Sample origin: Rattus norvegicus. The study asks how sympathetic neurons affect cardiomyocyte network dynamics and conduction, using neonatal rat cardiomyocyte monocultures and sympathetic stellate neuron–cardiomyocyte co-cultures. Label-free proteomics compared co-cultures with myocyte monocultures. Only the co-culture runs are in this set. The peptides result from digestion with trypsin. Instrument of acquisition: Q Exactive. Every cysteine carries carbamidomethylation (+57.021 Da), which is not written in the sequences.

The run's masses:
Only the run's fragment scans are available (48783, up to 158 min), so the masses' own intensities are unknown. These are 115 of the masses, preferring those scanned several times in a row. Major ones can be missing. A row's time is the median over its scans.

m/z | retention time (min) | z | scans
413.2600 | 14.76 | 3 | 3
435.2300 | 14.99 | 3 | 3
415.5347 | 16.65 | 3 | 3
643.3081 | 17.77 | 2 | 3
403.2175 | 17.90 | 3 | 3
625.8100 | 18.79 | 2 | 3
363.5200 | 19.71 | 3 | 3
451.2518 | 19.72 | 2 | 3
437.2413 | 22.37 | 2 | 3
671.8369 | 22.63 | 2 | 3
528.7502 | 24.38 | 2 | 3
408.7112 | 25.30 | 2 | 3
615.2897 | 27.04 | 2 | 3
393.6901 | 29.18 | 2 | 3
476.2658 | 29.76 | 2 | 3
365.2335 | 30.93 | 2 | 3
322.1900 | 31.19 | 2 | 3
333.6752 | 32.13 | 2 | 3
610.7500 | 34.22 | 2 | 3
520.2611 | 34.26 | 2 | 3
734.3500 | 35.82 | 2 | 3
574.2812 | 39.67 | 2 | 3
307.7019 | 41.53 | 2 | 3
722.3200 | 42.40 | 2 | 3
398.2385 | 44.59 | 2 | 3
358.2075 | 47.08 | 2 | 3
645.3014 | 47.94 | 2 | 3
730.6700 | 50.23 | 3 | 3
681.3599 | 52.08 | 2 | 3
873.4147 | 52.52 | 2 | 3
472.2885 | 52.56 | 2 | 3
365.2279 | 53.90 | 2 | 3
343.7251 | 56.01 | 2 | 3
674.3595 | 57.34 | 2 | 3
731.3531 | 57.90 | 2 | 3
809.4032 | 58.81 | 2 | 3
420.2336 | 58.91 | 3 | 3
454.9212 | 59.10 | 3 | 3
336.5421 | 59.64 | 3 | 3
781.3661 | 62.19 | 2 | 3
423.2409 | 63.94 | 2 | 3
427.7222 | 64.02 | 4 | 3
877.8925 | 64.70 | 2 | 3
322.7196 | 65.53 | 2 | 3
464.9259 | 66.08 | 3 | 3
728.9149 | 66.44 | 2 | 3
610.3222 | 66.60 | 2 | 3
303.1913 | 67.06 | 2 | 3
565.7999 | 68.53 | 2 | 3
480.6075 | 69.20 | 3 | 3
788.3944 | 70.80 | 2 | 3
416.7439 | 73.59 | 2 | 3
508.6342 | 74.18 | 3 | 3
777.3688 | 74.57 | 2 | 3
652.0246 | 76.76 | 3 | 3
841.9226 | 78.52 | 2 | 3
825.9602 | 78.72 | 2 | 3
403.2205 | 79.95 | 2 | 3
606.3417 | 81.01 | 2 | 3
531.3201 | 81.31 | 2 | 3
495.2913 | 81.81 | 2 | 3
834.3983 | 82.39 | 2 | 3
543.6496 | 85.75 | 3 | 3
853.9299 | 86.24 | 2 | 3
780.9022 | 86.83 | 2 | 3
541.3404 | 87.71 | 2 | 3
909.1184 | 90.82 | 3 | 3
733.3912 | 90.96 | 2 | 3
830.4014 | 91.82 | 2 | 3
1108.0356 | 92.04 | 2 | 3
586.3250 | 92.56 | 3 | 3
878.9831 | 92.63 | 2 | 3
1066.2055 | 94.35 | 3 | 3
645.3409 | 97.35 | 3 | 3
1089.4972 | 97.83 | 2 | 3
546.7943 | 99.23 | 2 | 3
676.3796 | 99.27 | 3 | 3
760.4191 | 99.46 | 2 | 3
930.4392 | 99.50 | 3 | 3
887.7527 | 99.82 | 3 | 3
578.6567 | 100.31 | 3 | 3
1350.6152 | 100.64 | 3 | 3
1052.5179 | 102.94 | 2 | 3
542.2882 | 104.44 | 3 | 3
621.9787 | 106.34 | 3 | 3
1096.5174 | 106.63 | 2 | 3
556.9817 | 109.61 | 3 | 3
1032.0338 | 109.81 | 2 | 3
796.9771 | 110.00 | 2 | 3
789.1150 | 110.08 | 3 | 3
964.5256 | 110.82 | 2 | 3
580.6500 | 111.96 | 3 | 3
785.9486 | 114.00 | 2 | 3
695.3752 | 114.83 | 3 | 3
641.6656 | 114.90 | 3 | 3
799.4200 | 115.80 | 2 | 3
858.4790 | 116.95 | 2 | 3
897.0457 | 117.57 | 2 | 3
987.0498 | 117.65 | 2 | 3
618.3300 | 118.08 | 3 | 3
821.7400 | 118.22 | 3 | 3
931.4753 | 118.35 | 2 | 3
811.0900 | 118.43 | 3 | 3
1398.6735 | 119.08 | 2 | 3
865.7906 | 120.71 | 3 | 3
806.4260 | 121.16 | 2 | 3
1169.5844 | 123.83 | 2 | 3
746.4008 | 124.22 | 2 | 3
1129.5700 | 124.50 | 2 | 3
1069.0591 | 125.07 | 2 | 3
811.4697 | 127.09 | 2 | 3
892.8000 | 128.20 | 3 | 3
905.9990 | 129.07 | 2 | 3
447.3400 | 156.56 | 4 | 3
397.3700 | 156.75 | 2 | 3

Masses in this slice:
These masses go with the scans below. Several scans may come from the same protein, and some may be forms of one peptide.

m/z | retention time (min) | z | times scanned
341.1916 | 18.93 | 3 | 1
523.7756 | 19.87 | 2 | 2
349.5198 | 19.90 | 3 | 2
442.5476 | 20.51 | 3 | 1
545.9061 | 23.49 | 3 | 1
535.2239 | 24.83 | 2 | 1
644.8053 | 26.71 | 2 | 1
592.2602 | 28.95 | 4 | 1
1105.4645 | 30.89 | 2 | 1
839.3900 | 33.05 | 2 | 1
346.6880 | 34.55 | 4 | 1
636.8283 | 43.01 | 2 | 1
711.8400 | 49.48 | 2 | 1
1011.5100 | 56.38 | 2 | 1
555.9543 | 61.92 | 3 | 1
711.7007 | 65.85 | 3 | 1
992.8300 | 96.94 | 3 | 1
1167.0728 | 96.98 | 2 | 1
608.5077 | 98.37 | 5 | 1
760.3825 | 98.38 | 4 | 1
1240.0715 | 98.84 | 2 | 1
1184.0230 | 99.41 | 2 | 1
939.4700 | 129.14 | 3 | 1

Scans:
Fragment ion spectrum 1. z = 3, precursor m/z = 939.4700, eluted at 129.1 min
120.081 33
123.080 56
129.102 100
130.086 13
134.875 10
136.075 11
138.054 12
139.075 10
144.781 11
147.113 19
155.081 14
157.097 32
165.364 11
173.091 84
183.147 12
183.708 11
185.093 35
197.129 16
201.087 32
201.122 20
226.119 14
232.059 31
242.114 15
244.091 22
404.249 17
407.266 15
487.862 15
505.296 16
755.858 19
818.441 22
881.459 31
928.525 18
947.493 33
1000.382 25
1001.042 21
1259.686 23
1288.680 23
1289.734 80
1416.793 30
Peptide candidates:
  AEPSGGSDNGAQEVVKDILEDVVTSAVK picked at isotope +2 (55%)
  AEPSGGSDN(+0.98)GAQEVVKDILEDVVTSAVK picked at isotope +1 (25%)
  AEPSGGSDNGAQ(+0.98)EVVKDILEDVVTSAVK picked at isotope +1 (10%)
Fragment matches, assuming the first:
129.10 → y1-18
173.09 → a2
947.49 → y9
201.09 → b2
1416.79 → y13
147.11 → y1
404.25 → y4
505.30 → y5
242.11 → int(PSG)
130.09 → y1-17

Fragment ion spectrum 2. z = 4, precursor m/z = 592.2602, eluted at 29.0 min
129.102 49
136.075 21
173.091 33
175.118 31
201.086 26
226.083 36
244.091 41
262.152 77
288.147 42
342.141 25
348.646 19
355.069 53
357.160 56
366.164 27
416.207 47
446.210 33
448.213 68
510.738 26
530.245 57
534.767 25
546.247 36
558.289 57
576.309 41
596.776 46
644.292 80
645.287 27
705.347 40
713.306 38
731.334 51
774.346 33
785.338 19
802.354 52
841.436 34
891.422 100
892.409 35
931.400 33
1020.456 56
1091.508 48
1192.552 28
Peptide candidates:
  RMQNNSAENETAEGEEKGESR (99%)
Fragment matches:
891.42 → y8
644.29 → b5
262.15 → y2
448.21 → y4
530.25 → b4
558.29 → y5-18
357.16 → b6-18^2
1020.46 → y9
802.35 → b7
731.33 → b6
1091.51 → y10
416.21 → b3
596.78 → y11^2
288.15 → b2
576.31 → y5
244.09 → int(EN)
705.35 → y6
713.31 → b6-18
546.25 → y10^2
226.08 → int(EN-18)
446.21 → y8^2
173.09 → int(TA)
931.40 → b8
175.12 → y1
1192.55 → y11
366.16 → b6^2
201.09 → int(AE)
510.74 → y9^2
785.34 → b7-17

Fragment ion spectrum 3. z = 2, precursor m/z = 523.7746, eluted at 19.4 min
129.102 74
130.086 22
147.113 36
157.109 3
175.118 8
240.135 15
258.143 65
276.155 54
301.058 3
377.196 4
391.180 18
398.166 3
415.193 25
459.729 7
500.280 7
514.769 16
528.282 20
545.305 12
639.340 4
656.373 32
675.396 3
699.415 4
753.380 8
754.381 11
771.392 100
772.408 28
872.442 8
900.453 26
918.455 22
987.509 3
Peptide candidates:
  REEIKDEK (99%)
Fragment matches:
771.39 → b6
129.10 → y1-18
258.14 → y2-18
276.16 → y2
147.11 → y1
656.37 → b5
900.45 → b7
415.19 → b3
130.09 → y1-17
528.28 → b4
391.18 → y3
514.77 → parent-18^2
754.38 → b6-17
872.44 → y7-18
753.38 → b6-18
500.28 → a4
639.34 → b5-17
377.20 → b6-18^2
398.17 → b3-17

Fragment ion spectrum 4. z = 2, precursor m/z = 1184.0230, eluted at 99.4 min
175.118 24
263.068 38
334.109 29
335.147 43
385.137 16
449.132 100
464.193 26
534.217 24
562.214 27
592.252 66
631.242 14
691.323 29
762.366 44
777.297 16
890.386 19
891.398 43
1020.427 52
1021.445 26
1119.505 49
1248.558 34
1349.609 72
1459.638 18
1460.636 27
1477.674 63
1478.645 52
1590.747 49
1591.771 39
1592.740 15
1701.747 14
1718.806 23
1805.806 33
Peptide candidates:
  M(+15.99)DADLSQLQTEVEEAVQECR (99%)
Fragment matches:
449.13 → b4
1349.61 → y11
592.25 → y4
1477.67 → y12
1020.43 → y8
1119.51 → b10
1590.75 → y13
762.37 → y6
891.40 → y7
335.15 → y2
263.07 → b2
1248.56 → b11
1805.81 → y15
334.11 → b3
691.32 → y5
1460.64 → y12-17
562.21 → b5
464.19 → y3
175.12 → y1
1718.81 → y14
890.39 → b8
1459.64 → b13-17
777.30 → b7
385.14 → b4-64
631.24 → b6-18
1701.75 → y14-17

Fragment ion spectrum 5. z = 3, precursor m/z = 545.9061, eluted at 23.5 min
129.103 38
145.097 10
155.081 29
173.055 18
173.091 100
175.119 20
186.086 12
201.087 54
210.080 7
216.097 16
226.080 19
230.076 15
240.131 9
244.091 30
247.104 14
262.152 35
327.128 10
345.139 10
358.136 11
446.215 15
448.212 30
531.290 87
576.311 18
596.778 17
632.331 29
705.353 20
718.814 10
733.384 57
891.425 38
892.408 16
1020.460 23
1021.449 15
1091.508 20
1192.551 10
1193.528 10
Relative to scan 2, this peptide measures about 730.32 Da lighter. Shared peaks include scan 2's y5, y6, y8, y8^2, y9, y10, y11 and y11^2. Shifted by that mass: scan 2's b8 to 201.09 (b2 here).
Peptide candidates:
  AENETAEGEEKGESR (99%)
Fragment matches:
173.09 → a2
201.09 → b2
891.43 → y8
262.15 → y2
448.21 → y4
244.09 → int(EN)
1020.46 → y9
1091.51 → y10
705.35 → y6
175.12 → y1
226.08 → int(EN-18)
576.31 → y5
596.78 → y11^2
216.10 → y4-17^2
446.22 → y8^2
1192.55 → y11
327.13 → int(NET-18)
345.14 → int(NET)

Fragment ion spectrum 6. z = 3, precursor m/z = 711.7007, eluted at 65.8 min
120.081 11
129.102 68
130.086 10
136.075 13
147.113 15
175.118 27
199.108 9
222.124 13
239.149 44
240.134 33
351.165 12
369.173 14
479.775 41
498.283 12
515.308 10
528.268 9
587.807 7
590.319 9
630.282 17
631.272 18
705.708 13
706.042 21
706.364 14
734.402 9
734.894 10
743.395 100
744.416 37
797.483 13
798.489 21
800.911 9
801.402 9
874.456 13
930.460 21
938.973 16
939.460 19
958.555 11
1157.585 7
Peptide candidates:
  QKEFDPTITDGSLSVPSRR (90%)
Fragment matches:
743.40 → y14^2
239.15 → b2-18
479.78 → y9^2
240.13 → b2-17
175.12 → y1
930.46 → y17-17^2
706.04 → parent-18^3 13C
631.27 → b5-17
630.28 → b5-18
938.97 → y17^2
369.17 → b3-17
874.46 → y16^2
705.71 → parent-18^3
498.28 → y4-17
120.08 → immonium F
958.56 → y9
515.31 → y4
734.89 → y14-17^2
800.91 → y15^2
734.40 → y14-18^2
528.27 → int(PTITD)
801.40 → b15-17^2
199.11 → int(PT)
587.81 → y11^2
1157.59 → y11-17

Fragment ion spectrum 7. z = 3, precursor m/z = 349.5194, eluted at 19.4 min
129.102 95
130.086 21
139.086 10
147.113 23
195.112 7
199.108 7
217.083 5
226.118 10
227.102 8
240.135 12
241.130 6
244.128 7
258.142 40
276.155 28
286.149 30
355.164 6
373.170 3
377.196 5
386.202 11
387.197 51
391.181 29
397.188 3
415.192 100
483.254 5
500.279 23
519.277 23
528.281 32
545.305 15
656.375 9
Same neutral mass as scan 3, at another charge and at about the same time. Shared peaks include that scan's b3, b4, b5, y1, y2 and y3.
Peptide candidates:
  REEIKDEK (99%)
Fragment matches:
415.19 → b3
129.10 → y1-18
387.20 → a3
258.14 → y2-18
528.28 → b4
286.15 → b2
391.18 → y3
276.16 → y2
519.28 → y4
147.11 → y1
500.28 → a4
130.09 → y1-17
386.20 → b6^2
656.38 → b5
244.13 → int(KD)
377.20 → b6-18^2
373.17 → y3-18
397.19 → b3-18

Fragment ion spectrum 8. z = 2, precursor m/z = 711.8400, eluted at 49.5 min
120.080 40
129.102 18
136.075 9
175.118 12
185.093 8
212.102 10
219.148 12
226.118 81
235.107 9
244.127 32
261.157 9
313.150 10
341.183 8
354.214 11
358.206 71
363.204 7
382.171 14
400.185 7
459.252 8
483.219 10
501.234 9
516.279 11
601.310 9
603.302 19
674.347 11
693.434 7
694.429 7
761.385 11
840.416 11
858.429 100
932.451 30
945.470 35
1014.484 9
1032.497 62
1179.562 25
Peptide candidates:
  GSVFSSPSASGTPNK (90%)
Fragment matches:
858.43 → y9
226.12 → b3-18
358.21 → y3
1032.50 → y11
120.08 → immonium F
945.47 → y10
244.13 → b3
1179.56 → y12
603.30 → y6
129.10 → y1-18
840.42 → y9-18
761.39 → y8
516.28 → y5
674.35 → y7
212.10 → int(PN)
313.15 → int(TPN)
1014.48 → y11-18
501.23 → int(PSASGT)
235.11 → int(FS)
261.16 → y2
341.18 → y3-17
185.09 → int(SP)
459.25 → y4
400.19 → int(PSASG)

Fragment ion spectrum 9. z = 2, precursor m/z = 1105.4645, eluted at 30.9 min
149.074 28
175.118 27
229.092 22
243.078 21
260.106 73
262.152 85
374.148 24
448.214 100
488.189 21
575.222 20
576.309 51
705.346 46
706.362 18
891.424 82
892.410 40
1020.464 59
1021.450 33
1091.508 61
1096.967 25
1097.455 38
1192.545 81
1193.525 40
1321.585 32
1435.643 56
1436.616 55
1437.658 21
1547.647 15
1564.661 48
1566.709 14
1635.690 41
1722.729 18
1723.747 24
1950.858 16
Relative to scan 2, the neutral mass is about 156.10 Da lighter. Recurring here: scan 2's y2, y4, y5, y6, y8, y9, y10 and y11. Moved by the same mass: scan 2's b3 to 260.11 (b2 here), b4 to 374.15 (b3 here), b5 to 488.19 (b4 here), b6 to 575.22 (b5 here).
Peptide candidates:
  MQNNSAENETAEGEEKGESR (99%)
Fragment matches:
448.21 → y4
262.15 → y2
891.42 → y8
1192.55 → y11
260.11 → b2
1091.51 → y10
1020.46 → y9
1435.64 → y13
576.31 → y5
1564.66 → y14
705.35 → y6
1635.69 → y15
1321.59 → y12
175.12 → y1
1096.97 → parent-17^2
374.15 → b3
229.09 → int(NN)
243.08 → b2-17
488.19 → b4
575.22 → b5
1722.73 → y16
1950.86 → y18
1547.65 → y14-17

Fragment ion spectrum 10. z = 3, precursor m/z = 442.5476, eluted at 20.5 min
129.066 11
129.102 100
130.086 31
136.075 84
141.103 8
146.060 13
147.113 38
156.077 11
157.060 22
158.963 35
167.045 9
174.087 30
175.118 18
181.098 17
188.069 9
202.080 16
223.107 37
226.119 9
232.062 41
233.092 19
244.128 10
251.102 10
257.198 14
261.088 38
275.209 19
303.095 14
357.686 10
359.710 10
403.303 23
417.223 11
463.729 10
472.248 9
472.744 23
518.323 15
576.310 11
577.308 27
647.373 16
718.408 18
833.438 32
Peptide candidates:
  NSYQDAEDKKK (99%)
Fragment matches:
129.10 → y1-18
136.08 → immonium Y
147.11 → y1
223.11 → int(SY-28)
833.44 → y7
130.09 → y1-17
174.09 → a2
403.30 → y3
472.74 → y8-17^2
275.21 → y2
233.09 → int(SY-18)
718.41 → y6
202.08 → b2
647.37 → y5
518.32 → y4
257.20 → y2-18
417.22 → y7^2
244.13 → int(DK)
251.10 → int(SY)
359.71 → y6^2
472.25 → y8-18^2

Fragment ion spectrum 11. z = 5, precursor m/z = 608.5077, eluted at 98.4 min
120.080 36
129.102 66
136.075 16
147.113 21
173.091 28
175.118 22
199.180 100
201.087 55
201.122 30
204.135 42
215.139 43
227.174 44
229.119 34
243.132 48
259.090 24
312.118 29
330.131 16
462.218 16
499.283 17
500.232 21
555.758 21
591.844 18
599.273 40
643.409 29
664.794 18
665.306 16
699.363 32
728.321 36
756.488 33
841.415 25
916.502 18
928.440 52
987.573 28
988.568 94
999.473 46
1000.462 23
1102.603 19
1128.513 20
Peptide candidates:
  KQLEAEKLELQSALEEAEASLEHEEGK (99%)
Fragment matches:
129.10 → y1-18
928.44 → y8
999.47 → y9
204.14 → y2
599.27 → y5
120.08 → b2-18^2
728.32 → y6
699.36 → b6
312.12 → int(EAE-18)
841.42 → y7
500.23 → y9^2
555.76 → y10-18^2
147.11 → y1
1128.51 → y10
664.79 → y12^2
591.84 → b10^2
499.28 → b4
330.13 → int(EAE)
462.22 → y4

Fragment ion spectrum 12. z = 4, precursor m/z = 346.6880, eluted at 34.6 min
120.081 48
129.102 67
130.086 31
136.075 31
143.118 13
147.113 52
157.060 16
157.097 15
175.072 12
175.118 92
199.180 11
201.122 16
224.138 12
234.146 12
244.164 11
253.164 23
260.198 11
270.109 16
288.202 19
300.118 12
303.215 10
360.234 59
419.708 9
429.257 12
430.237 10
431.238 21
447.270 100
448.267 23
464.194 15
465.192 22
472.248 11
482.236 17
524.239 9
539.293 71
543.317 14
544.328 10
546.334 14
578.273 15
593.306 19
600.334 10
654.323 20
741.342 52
Peptide candidates:
  PSDLRPGDVSGKR (99%)
Fragment matches:
447.27 → y4
175.12 → y1
360.23 → y3
270.11 → int(PGD)
157.10 → a2
546.33 → y5
300.12 → b3
429.26 → y4-18
224.14 → y4^2
600.33 → y11^2
303.22 → y2
430.24 → y4-17
419.71 → b8^2

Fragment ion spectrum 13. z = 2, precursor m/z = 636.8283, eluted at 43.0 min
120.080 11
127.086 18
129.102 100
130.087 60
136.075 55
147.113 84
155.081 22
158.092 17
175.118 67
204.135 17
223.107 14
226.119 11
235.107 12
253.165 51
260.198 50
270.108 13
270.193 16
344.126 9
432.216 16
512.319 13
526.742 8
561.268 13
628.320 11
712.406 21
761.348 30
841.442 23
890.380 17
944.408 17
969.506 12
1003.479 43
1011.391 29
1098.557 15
Peptide candidates:
  LRLEAEEQER (99%)
Fragment matches:
175.12 → y1
253.17 → b2-17
1003.48 → y8
761.35 → y6
841.44 → b7
712.41 → b6
890.38 → y7
158.09 → y1-17
270.19 → b2
432.22 → y3
1098.56 → b9
512.32 → b4
561.27 → y4
969.51 → b8
628.32 → parent-17^2

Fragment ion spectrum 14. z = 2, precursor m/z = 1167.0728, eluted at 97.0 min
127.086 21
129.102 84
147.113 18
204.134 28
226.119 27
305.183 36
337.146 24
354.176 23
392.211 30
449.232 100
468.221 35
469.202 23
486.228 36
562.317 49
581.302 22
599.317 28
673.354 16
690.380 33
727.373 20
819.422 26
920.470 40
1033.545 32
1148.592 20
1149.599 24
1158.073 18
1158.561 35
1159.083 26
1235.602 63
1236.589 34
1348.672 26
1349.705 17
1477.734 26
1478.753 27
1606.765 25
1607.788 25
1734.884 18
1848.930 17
Peptide candidates:
  ENKNLQEEISDLTEQLGSTGK (99%)
Fragment matches:
449.23 → y5
129.10 → y1-18
1235.60 → y12
562.32 → y6
920.47 → y9
486.23 → b4
305.18 → y3
468.22 → b4-18
1158.56 → parent-17^2
690.38 → y7
1033.55 → y10
392.21 → y4
599.32 → b5
204.13 → y2
1348.67 → y13
1477.73 → y14
819.42 → y8
1606.77 → y15
1149.60 → y11 13C
469.20 → b4-17
354.18 → b3-18
581.30 → b5-18
1148.59 → y11
727.37 → b6
147.11 → y1
1158.07 → parent-18^2
673.35 → y7-17

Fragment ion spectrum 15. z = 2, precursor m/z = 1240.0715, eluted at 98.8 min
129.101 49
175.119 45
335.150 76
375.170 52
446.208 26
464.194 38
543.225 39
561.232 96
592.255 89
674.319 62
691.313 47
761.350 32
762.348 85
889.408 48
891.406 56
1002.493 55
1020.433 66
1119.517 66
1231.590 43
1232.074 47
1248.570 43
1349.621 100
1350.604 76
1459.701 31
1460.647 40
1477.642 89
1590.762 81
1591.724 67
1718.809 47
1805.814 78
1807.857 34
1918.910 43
Relative to scan 4, the neutral mass is about 112.10 Da heavier. The peaks in common include scan 4's y6, y7, y8, y11, y12, y13, y14 and y15. Moved by the same mass: that scan's b2 to 375.17 (b3 here), b3 to 446.21 (b4 here), b4 to 561.23 (b5 here), b5 to 674.32 (b6 here), b7 to 889.41 (b8 here).
Peptide candidates:
  KMDADLSQLQTEVEEAVQECR (99%)
Fragment matches:
1349.62 → y11
561.23 → b5
592.26 → y4
1477.64 → y12
762.35 → y6
1590.76 → y13
1805.81 → y15
335.15 → y2
1020.43 → y8
1119.52 → y9
674.32 → b6
891.41 → y7
1002.49 → b9
375.17 → b3
889.41 → b8
1718.81 → y14
691.31 → y5
175.12 → y1
1231.59 → b11
1918.91 → y16
1248.57 → y10
1460.65 → y12-17
543.23 → b5-18
464.19 → y3
761.35 → b7
1459.70 → b13
446.21 → b4

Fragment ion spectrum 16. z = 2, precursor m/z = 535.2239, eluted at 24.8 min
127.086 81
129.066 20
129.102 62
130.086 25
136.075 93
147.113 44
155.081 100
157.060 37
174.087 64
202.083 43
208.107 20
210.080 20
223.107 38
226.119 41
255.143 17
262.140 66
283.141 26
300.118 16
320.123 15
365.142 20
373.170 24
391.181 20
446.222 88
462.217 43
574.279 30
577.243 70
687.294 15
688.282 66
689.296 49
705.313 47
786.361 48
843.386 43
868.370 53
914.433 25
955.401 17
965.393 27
Compared with scan 10, this peptide measures about 256.19 Da lighter. Recurring here: that scan's b2 and y1. Moved by the same mass: scan 10's y4 to 262.14 (y2 here), y5 to 391.18 (y3 here), y6 to 462.22 (y4 here), y7 to 577.24 (y5 here).
Peptide candidates:
  NSYQDAEDK (99%)
Fragment matches:
136.08 → immonium Y
577.24 → y5
262.14 → y2
688.28 → y6-17
174.09 → a2
129.10 → y1-18
868.37 → y7
705.31 → y6
147.11 → y1
462.22 → y4
202.08 → b2
130.09 → y1-17
373.17 → y3-18
391.18 → y3
365.14 → b3
955.40 → y8
687.29 → y6-18

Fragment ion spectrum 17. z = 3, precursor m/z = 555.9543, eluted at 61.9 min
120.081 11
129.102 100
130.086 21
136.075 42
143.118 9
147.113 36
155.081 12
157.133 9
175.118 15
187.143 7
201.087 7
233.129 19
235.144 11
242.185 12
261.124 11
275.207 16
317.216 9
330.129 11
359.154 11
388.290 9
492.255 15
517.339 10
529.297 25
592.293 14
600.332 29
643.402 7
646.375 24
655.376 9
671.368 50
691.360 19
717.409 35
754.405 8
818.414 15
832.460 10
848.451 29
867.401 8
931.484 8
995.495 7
Peptide candidates:
  KAITDAAM(+15.99)MAEELKK (98%)
Fragment matches:
129.10 → y1-18
671.37 → b7
147.11 → y1
717.41 → y6
848.45 → y7
600.33 → b6
529.30 → b5
646.38 → y5
130.09 → y1-17
275.21 → y2
818.41 → b8
242.19 → int(LK)
330.13 → int(AEE)
359.15 → int(TDAA)
517.34 → y4
388.29 → y3
754.41 → b8-64
931.48 → y8-64
201.09 → int(AE)
995.50 → y8

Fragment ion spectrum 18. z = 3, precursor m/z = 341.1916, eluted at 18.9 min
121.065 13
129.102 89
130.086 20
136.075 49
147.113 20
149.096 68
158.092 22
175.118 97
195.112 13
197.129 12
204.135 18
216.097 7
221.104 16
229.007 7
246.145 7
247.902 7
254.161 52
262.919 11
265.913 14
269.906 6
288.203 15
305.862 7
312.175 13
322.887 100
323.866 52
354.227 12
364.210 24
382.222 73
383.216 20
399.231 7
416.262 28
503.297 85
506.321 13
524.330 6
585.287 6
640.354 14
Peptide candidates:
  RPQHSQLR (99%)
Fragment matches:
175.12 → y1
503.30 → y4
382.22 → b3
254.16 → b2
416.26 → y3
364.21 → b3-18
158.09 → y1-17
288.20 → y2
640.35 → y5
354.23 → a3
216.10 → int(SQ)
399.23 → y3-17

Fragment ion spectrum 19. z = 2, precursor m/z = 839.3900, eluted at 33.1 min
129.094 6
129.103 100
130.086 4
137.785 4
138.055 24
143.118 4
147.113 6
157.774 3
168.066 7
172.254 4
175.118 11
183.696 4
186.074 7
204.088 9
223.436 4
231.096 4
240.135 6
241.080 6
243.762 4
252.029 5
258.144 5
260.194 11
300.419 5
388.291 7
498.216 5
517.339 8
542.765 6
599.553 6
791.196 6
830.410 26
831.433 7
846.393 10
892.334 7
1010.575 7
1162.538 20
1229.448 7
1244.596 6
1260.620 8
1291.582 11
Peptide candidates:
  EEKEEEEEEEKLK (99%)
Fragment matches:
129.10 → y1-18
1162.54 → y9
1291.58 → y10
260.19 → y2
517.34 → y4
388.29 → y3
241.08 → b2-18
147.11 → y1
498.22 → b4-18
231.10 → a2
130.09 → y1-17

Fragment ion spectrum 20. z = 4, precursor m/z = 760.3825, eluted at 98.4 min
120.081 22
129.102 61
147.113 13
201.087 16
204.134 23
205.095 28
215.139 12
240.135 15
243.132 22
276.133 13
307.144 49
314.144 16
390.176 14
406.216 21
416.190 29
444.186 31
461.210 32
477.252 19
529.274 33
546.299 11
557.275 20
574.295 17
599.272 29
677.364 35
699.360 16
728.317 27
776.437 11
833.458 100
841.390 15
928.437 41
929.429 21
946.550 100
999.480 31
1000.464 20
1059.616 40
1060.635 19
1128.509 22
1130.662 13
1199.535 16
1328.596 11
The same neutral mass as scan 11, at another charge and at about the same time. Shared peaks include scan 11's b6, y1, y2, y5, y6, y8, y9 and y10.
Peptide candidates:
  KQLEAEKLELQSALEEAEASLEHEEGK (90%)
Fragment matches:
129.10 → y1-18
928.44 → y8
999.48 → y9
599.27 → y5
728.32 → y6
204.13 → y2
1128.51 → y10
1199.54 → y11
699.36 → b6
841.39 → y7
240.14 → b2-17
147.11 → y1
1328.60 → y12

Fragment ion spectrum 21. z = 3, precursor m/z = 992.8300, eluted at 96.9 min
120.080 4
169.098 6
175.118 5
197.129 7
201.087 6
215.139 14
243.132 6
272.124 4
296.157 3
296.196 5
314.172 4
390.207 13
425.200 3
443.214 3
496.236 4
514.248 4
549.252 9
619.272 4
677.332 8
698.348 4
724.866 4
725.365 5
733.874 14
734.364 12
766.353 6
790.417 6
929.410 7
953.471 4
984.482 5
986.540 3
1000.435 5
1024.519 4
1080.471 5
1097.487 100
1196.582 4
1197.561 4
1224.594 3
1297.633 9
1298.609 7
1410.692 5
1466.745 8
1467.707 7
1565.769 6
Peptide candidates: no peptide assigned

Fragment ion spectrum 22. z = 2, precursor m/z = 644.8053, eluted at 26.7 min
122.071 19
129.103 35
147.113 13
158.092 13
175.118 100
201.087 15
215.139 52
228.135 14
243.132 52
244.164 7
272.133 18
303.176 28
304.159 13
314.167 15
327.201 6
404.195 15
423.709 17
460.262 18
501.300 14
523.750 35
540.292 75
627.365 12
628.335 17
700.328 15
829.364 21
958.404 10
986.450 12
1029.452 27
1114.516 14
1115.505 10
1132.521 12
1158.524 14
Peptide candidates:
  LEAEEQERER (99%)
Fragment matches:
175.12 → y1
243.13 → b2
215.14 → a2
523.75 → y8^2
1029.45 → y8-17
829.36 → b7
460.26 → y3
423.71 → y6^2
700.33 → b6
314.17 → b3
201.09 → int(EA)
1158.52 → y9-17
1114.52 → b9
158.09 → y1-17
304.16 → y2
958.40 → y7-17

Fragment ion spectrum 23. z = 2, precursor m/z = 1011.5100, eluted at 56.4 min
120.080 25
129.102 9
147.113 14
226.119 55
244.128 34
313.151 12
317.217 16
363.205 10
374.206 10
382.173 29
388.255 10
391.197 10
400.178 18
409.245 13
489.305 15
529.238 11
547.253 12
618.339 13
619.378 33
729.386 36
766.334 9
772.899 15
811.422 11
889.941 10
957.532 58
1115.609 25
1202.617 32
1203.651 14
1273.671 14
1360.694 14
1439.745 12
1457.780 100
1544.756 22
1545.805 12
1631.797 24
Relative to scan 8, the neutral mass is about 599.34 Da heavier. The peaks in common include scan 8's b3. Shifted by that mass: scan 8's y3 to 957.53 (y9 here), y5 to 1115.61 (y11 here), y6 to 1202.62 (y12 here), y7 to 1273.67 (y13 here), y9 to 1457.78 (y15 here).
Peptide candidates:
  GSVFSSPSASGTPNKETAGLK (99%)
Fragment matches:
1457.78 → y15
957.53 → y9
226.12 → b3-18
729.39 → y15^2
244.13 → b3
1202.62 → y12
1115.61 → y11
120.08 → immonium F
1631.80 → y17
317.22 → y3
489.31 → y5
772.90 → y16^2
147.11 → y1
1273.67 → y13
1360.69 → y14
618.34 → y6
313.15 → int(TPN)
1439.75 → y15-18
547.25 → b6-18
889.94 → y18^2
391.20 → b4
388.26 → y4
129.10 → y1-18

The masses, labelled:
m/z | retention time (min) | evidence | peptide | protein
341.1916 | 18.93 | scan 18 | RPQHSQLR | Arfgef2
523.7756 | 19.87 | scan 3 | REEIKDEK | a variant or close relative of Cald1
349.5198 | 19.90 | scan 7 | REEIKDEK | a variant or close relative of Cald1
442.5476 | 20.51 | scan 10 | NSYQDAEDKKK | Cald1
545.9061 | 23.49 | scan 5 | AENETAEGEEKGESR | Cald1
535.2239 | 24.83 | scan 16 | NSYQDAEDK | Cald1
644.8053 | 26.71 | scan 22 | LEAEEQERER | a variant or close relative of Cald1
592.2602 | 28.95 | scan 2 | RMQNNSAENETAEGEEKGESR | Cald1
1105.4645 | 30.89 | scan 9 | MQNNSAENETAEGEEKGESR | Cald1
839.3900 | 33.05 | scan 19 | EEKEEEEEEEKLK | Cald1
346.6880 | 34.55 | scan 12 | PSDLRPGDVSGKR | Cald1
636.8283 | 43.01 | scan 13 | LRLEAEEQER | a variant or close relative of Cald1
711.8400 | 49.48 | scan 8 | GSVFSSPSASGTPNK | Cald1
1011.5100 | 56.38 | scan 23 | GSVFSSPSASGTPNKETAGLK | Cald1
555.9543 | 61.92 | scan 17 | KAITDAAM(+15.99)MAEELKK | Myh7 (or a close relative)
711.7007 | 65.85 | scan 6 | QKEFDPTITDGSLSVPSRR | Cald1
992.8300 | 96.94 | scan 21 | unknown | -
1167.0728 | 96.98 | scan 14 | ENKNLQEEISDLTEQLGSTGK | Myh7
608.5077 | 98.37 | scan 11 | KQLEAEKLELQSALEEAEASLEHEEGK | Myh7
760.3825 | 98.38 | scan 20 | KQLEAEKLELQSALEEAEASLEHEEGK | Myh7
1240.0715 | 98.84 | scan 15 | KMDADLSQLQTEVEEAVQECR | Myh7 (or a close relative)
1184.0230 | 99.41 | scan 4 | M(+15.99)DADLSQLQTEVEEAVQECR | Myh7 (or a close relative)
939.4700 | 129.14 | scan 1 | AEPSGGSDNGAQEVVKDILEDVVTSAVK picked at isotope +2 (uncertain) | Arfgef2

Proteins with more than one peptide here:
- Scans 1 and 18: 2 peptides of Brefeldin A-inhibited guanine nucleotide-exchange protein 2 (Arfgef2, Q7TSU1). These scans cover residues 26-33 and 282-309 of its 1791 residues.
- Scans 2, 3, 5, 6, 7, 8, 9, 10, 12, 13, 16, 19, 22 and 23: 13 peptides of Non-muscle caldesmon (Cald1, Q62736) or of its close relatives.
- Scans 4, 11, 14, 15, 17 and 20: 5 peptides of Myosin-7 (Myh7, P02564). These scans cover residues 1501-1521, 1531-1557, 1729-1749 and 1757-1771 of its 1935 residues. 3 of the peptides could also come from a close relative.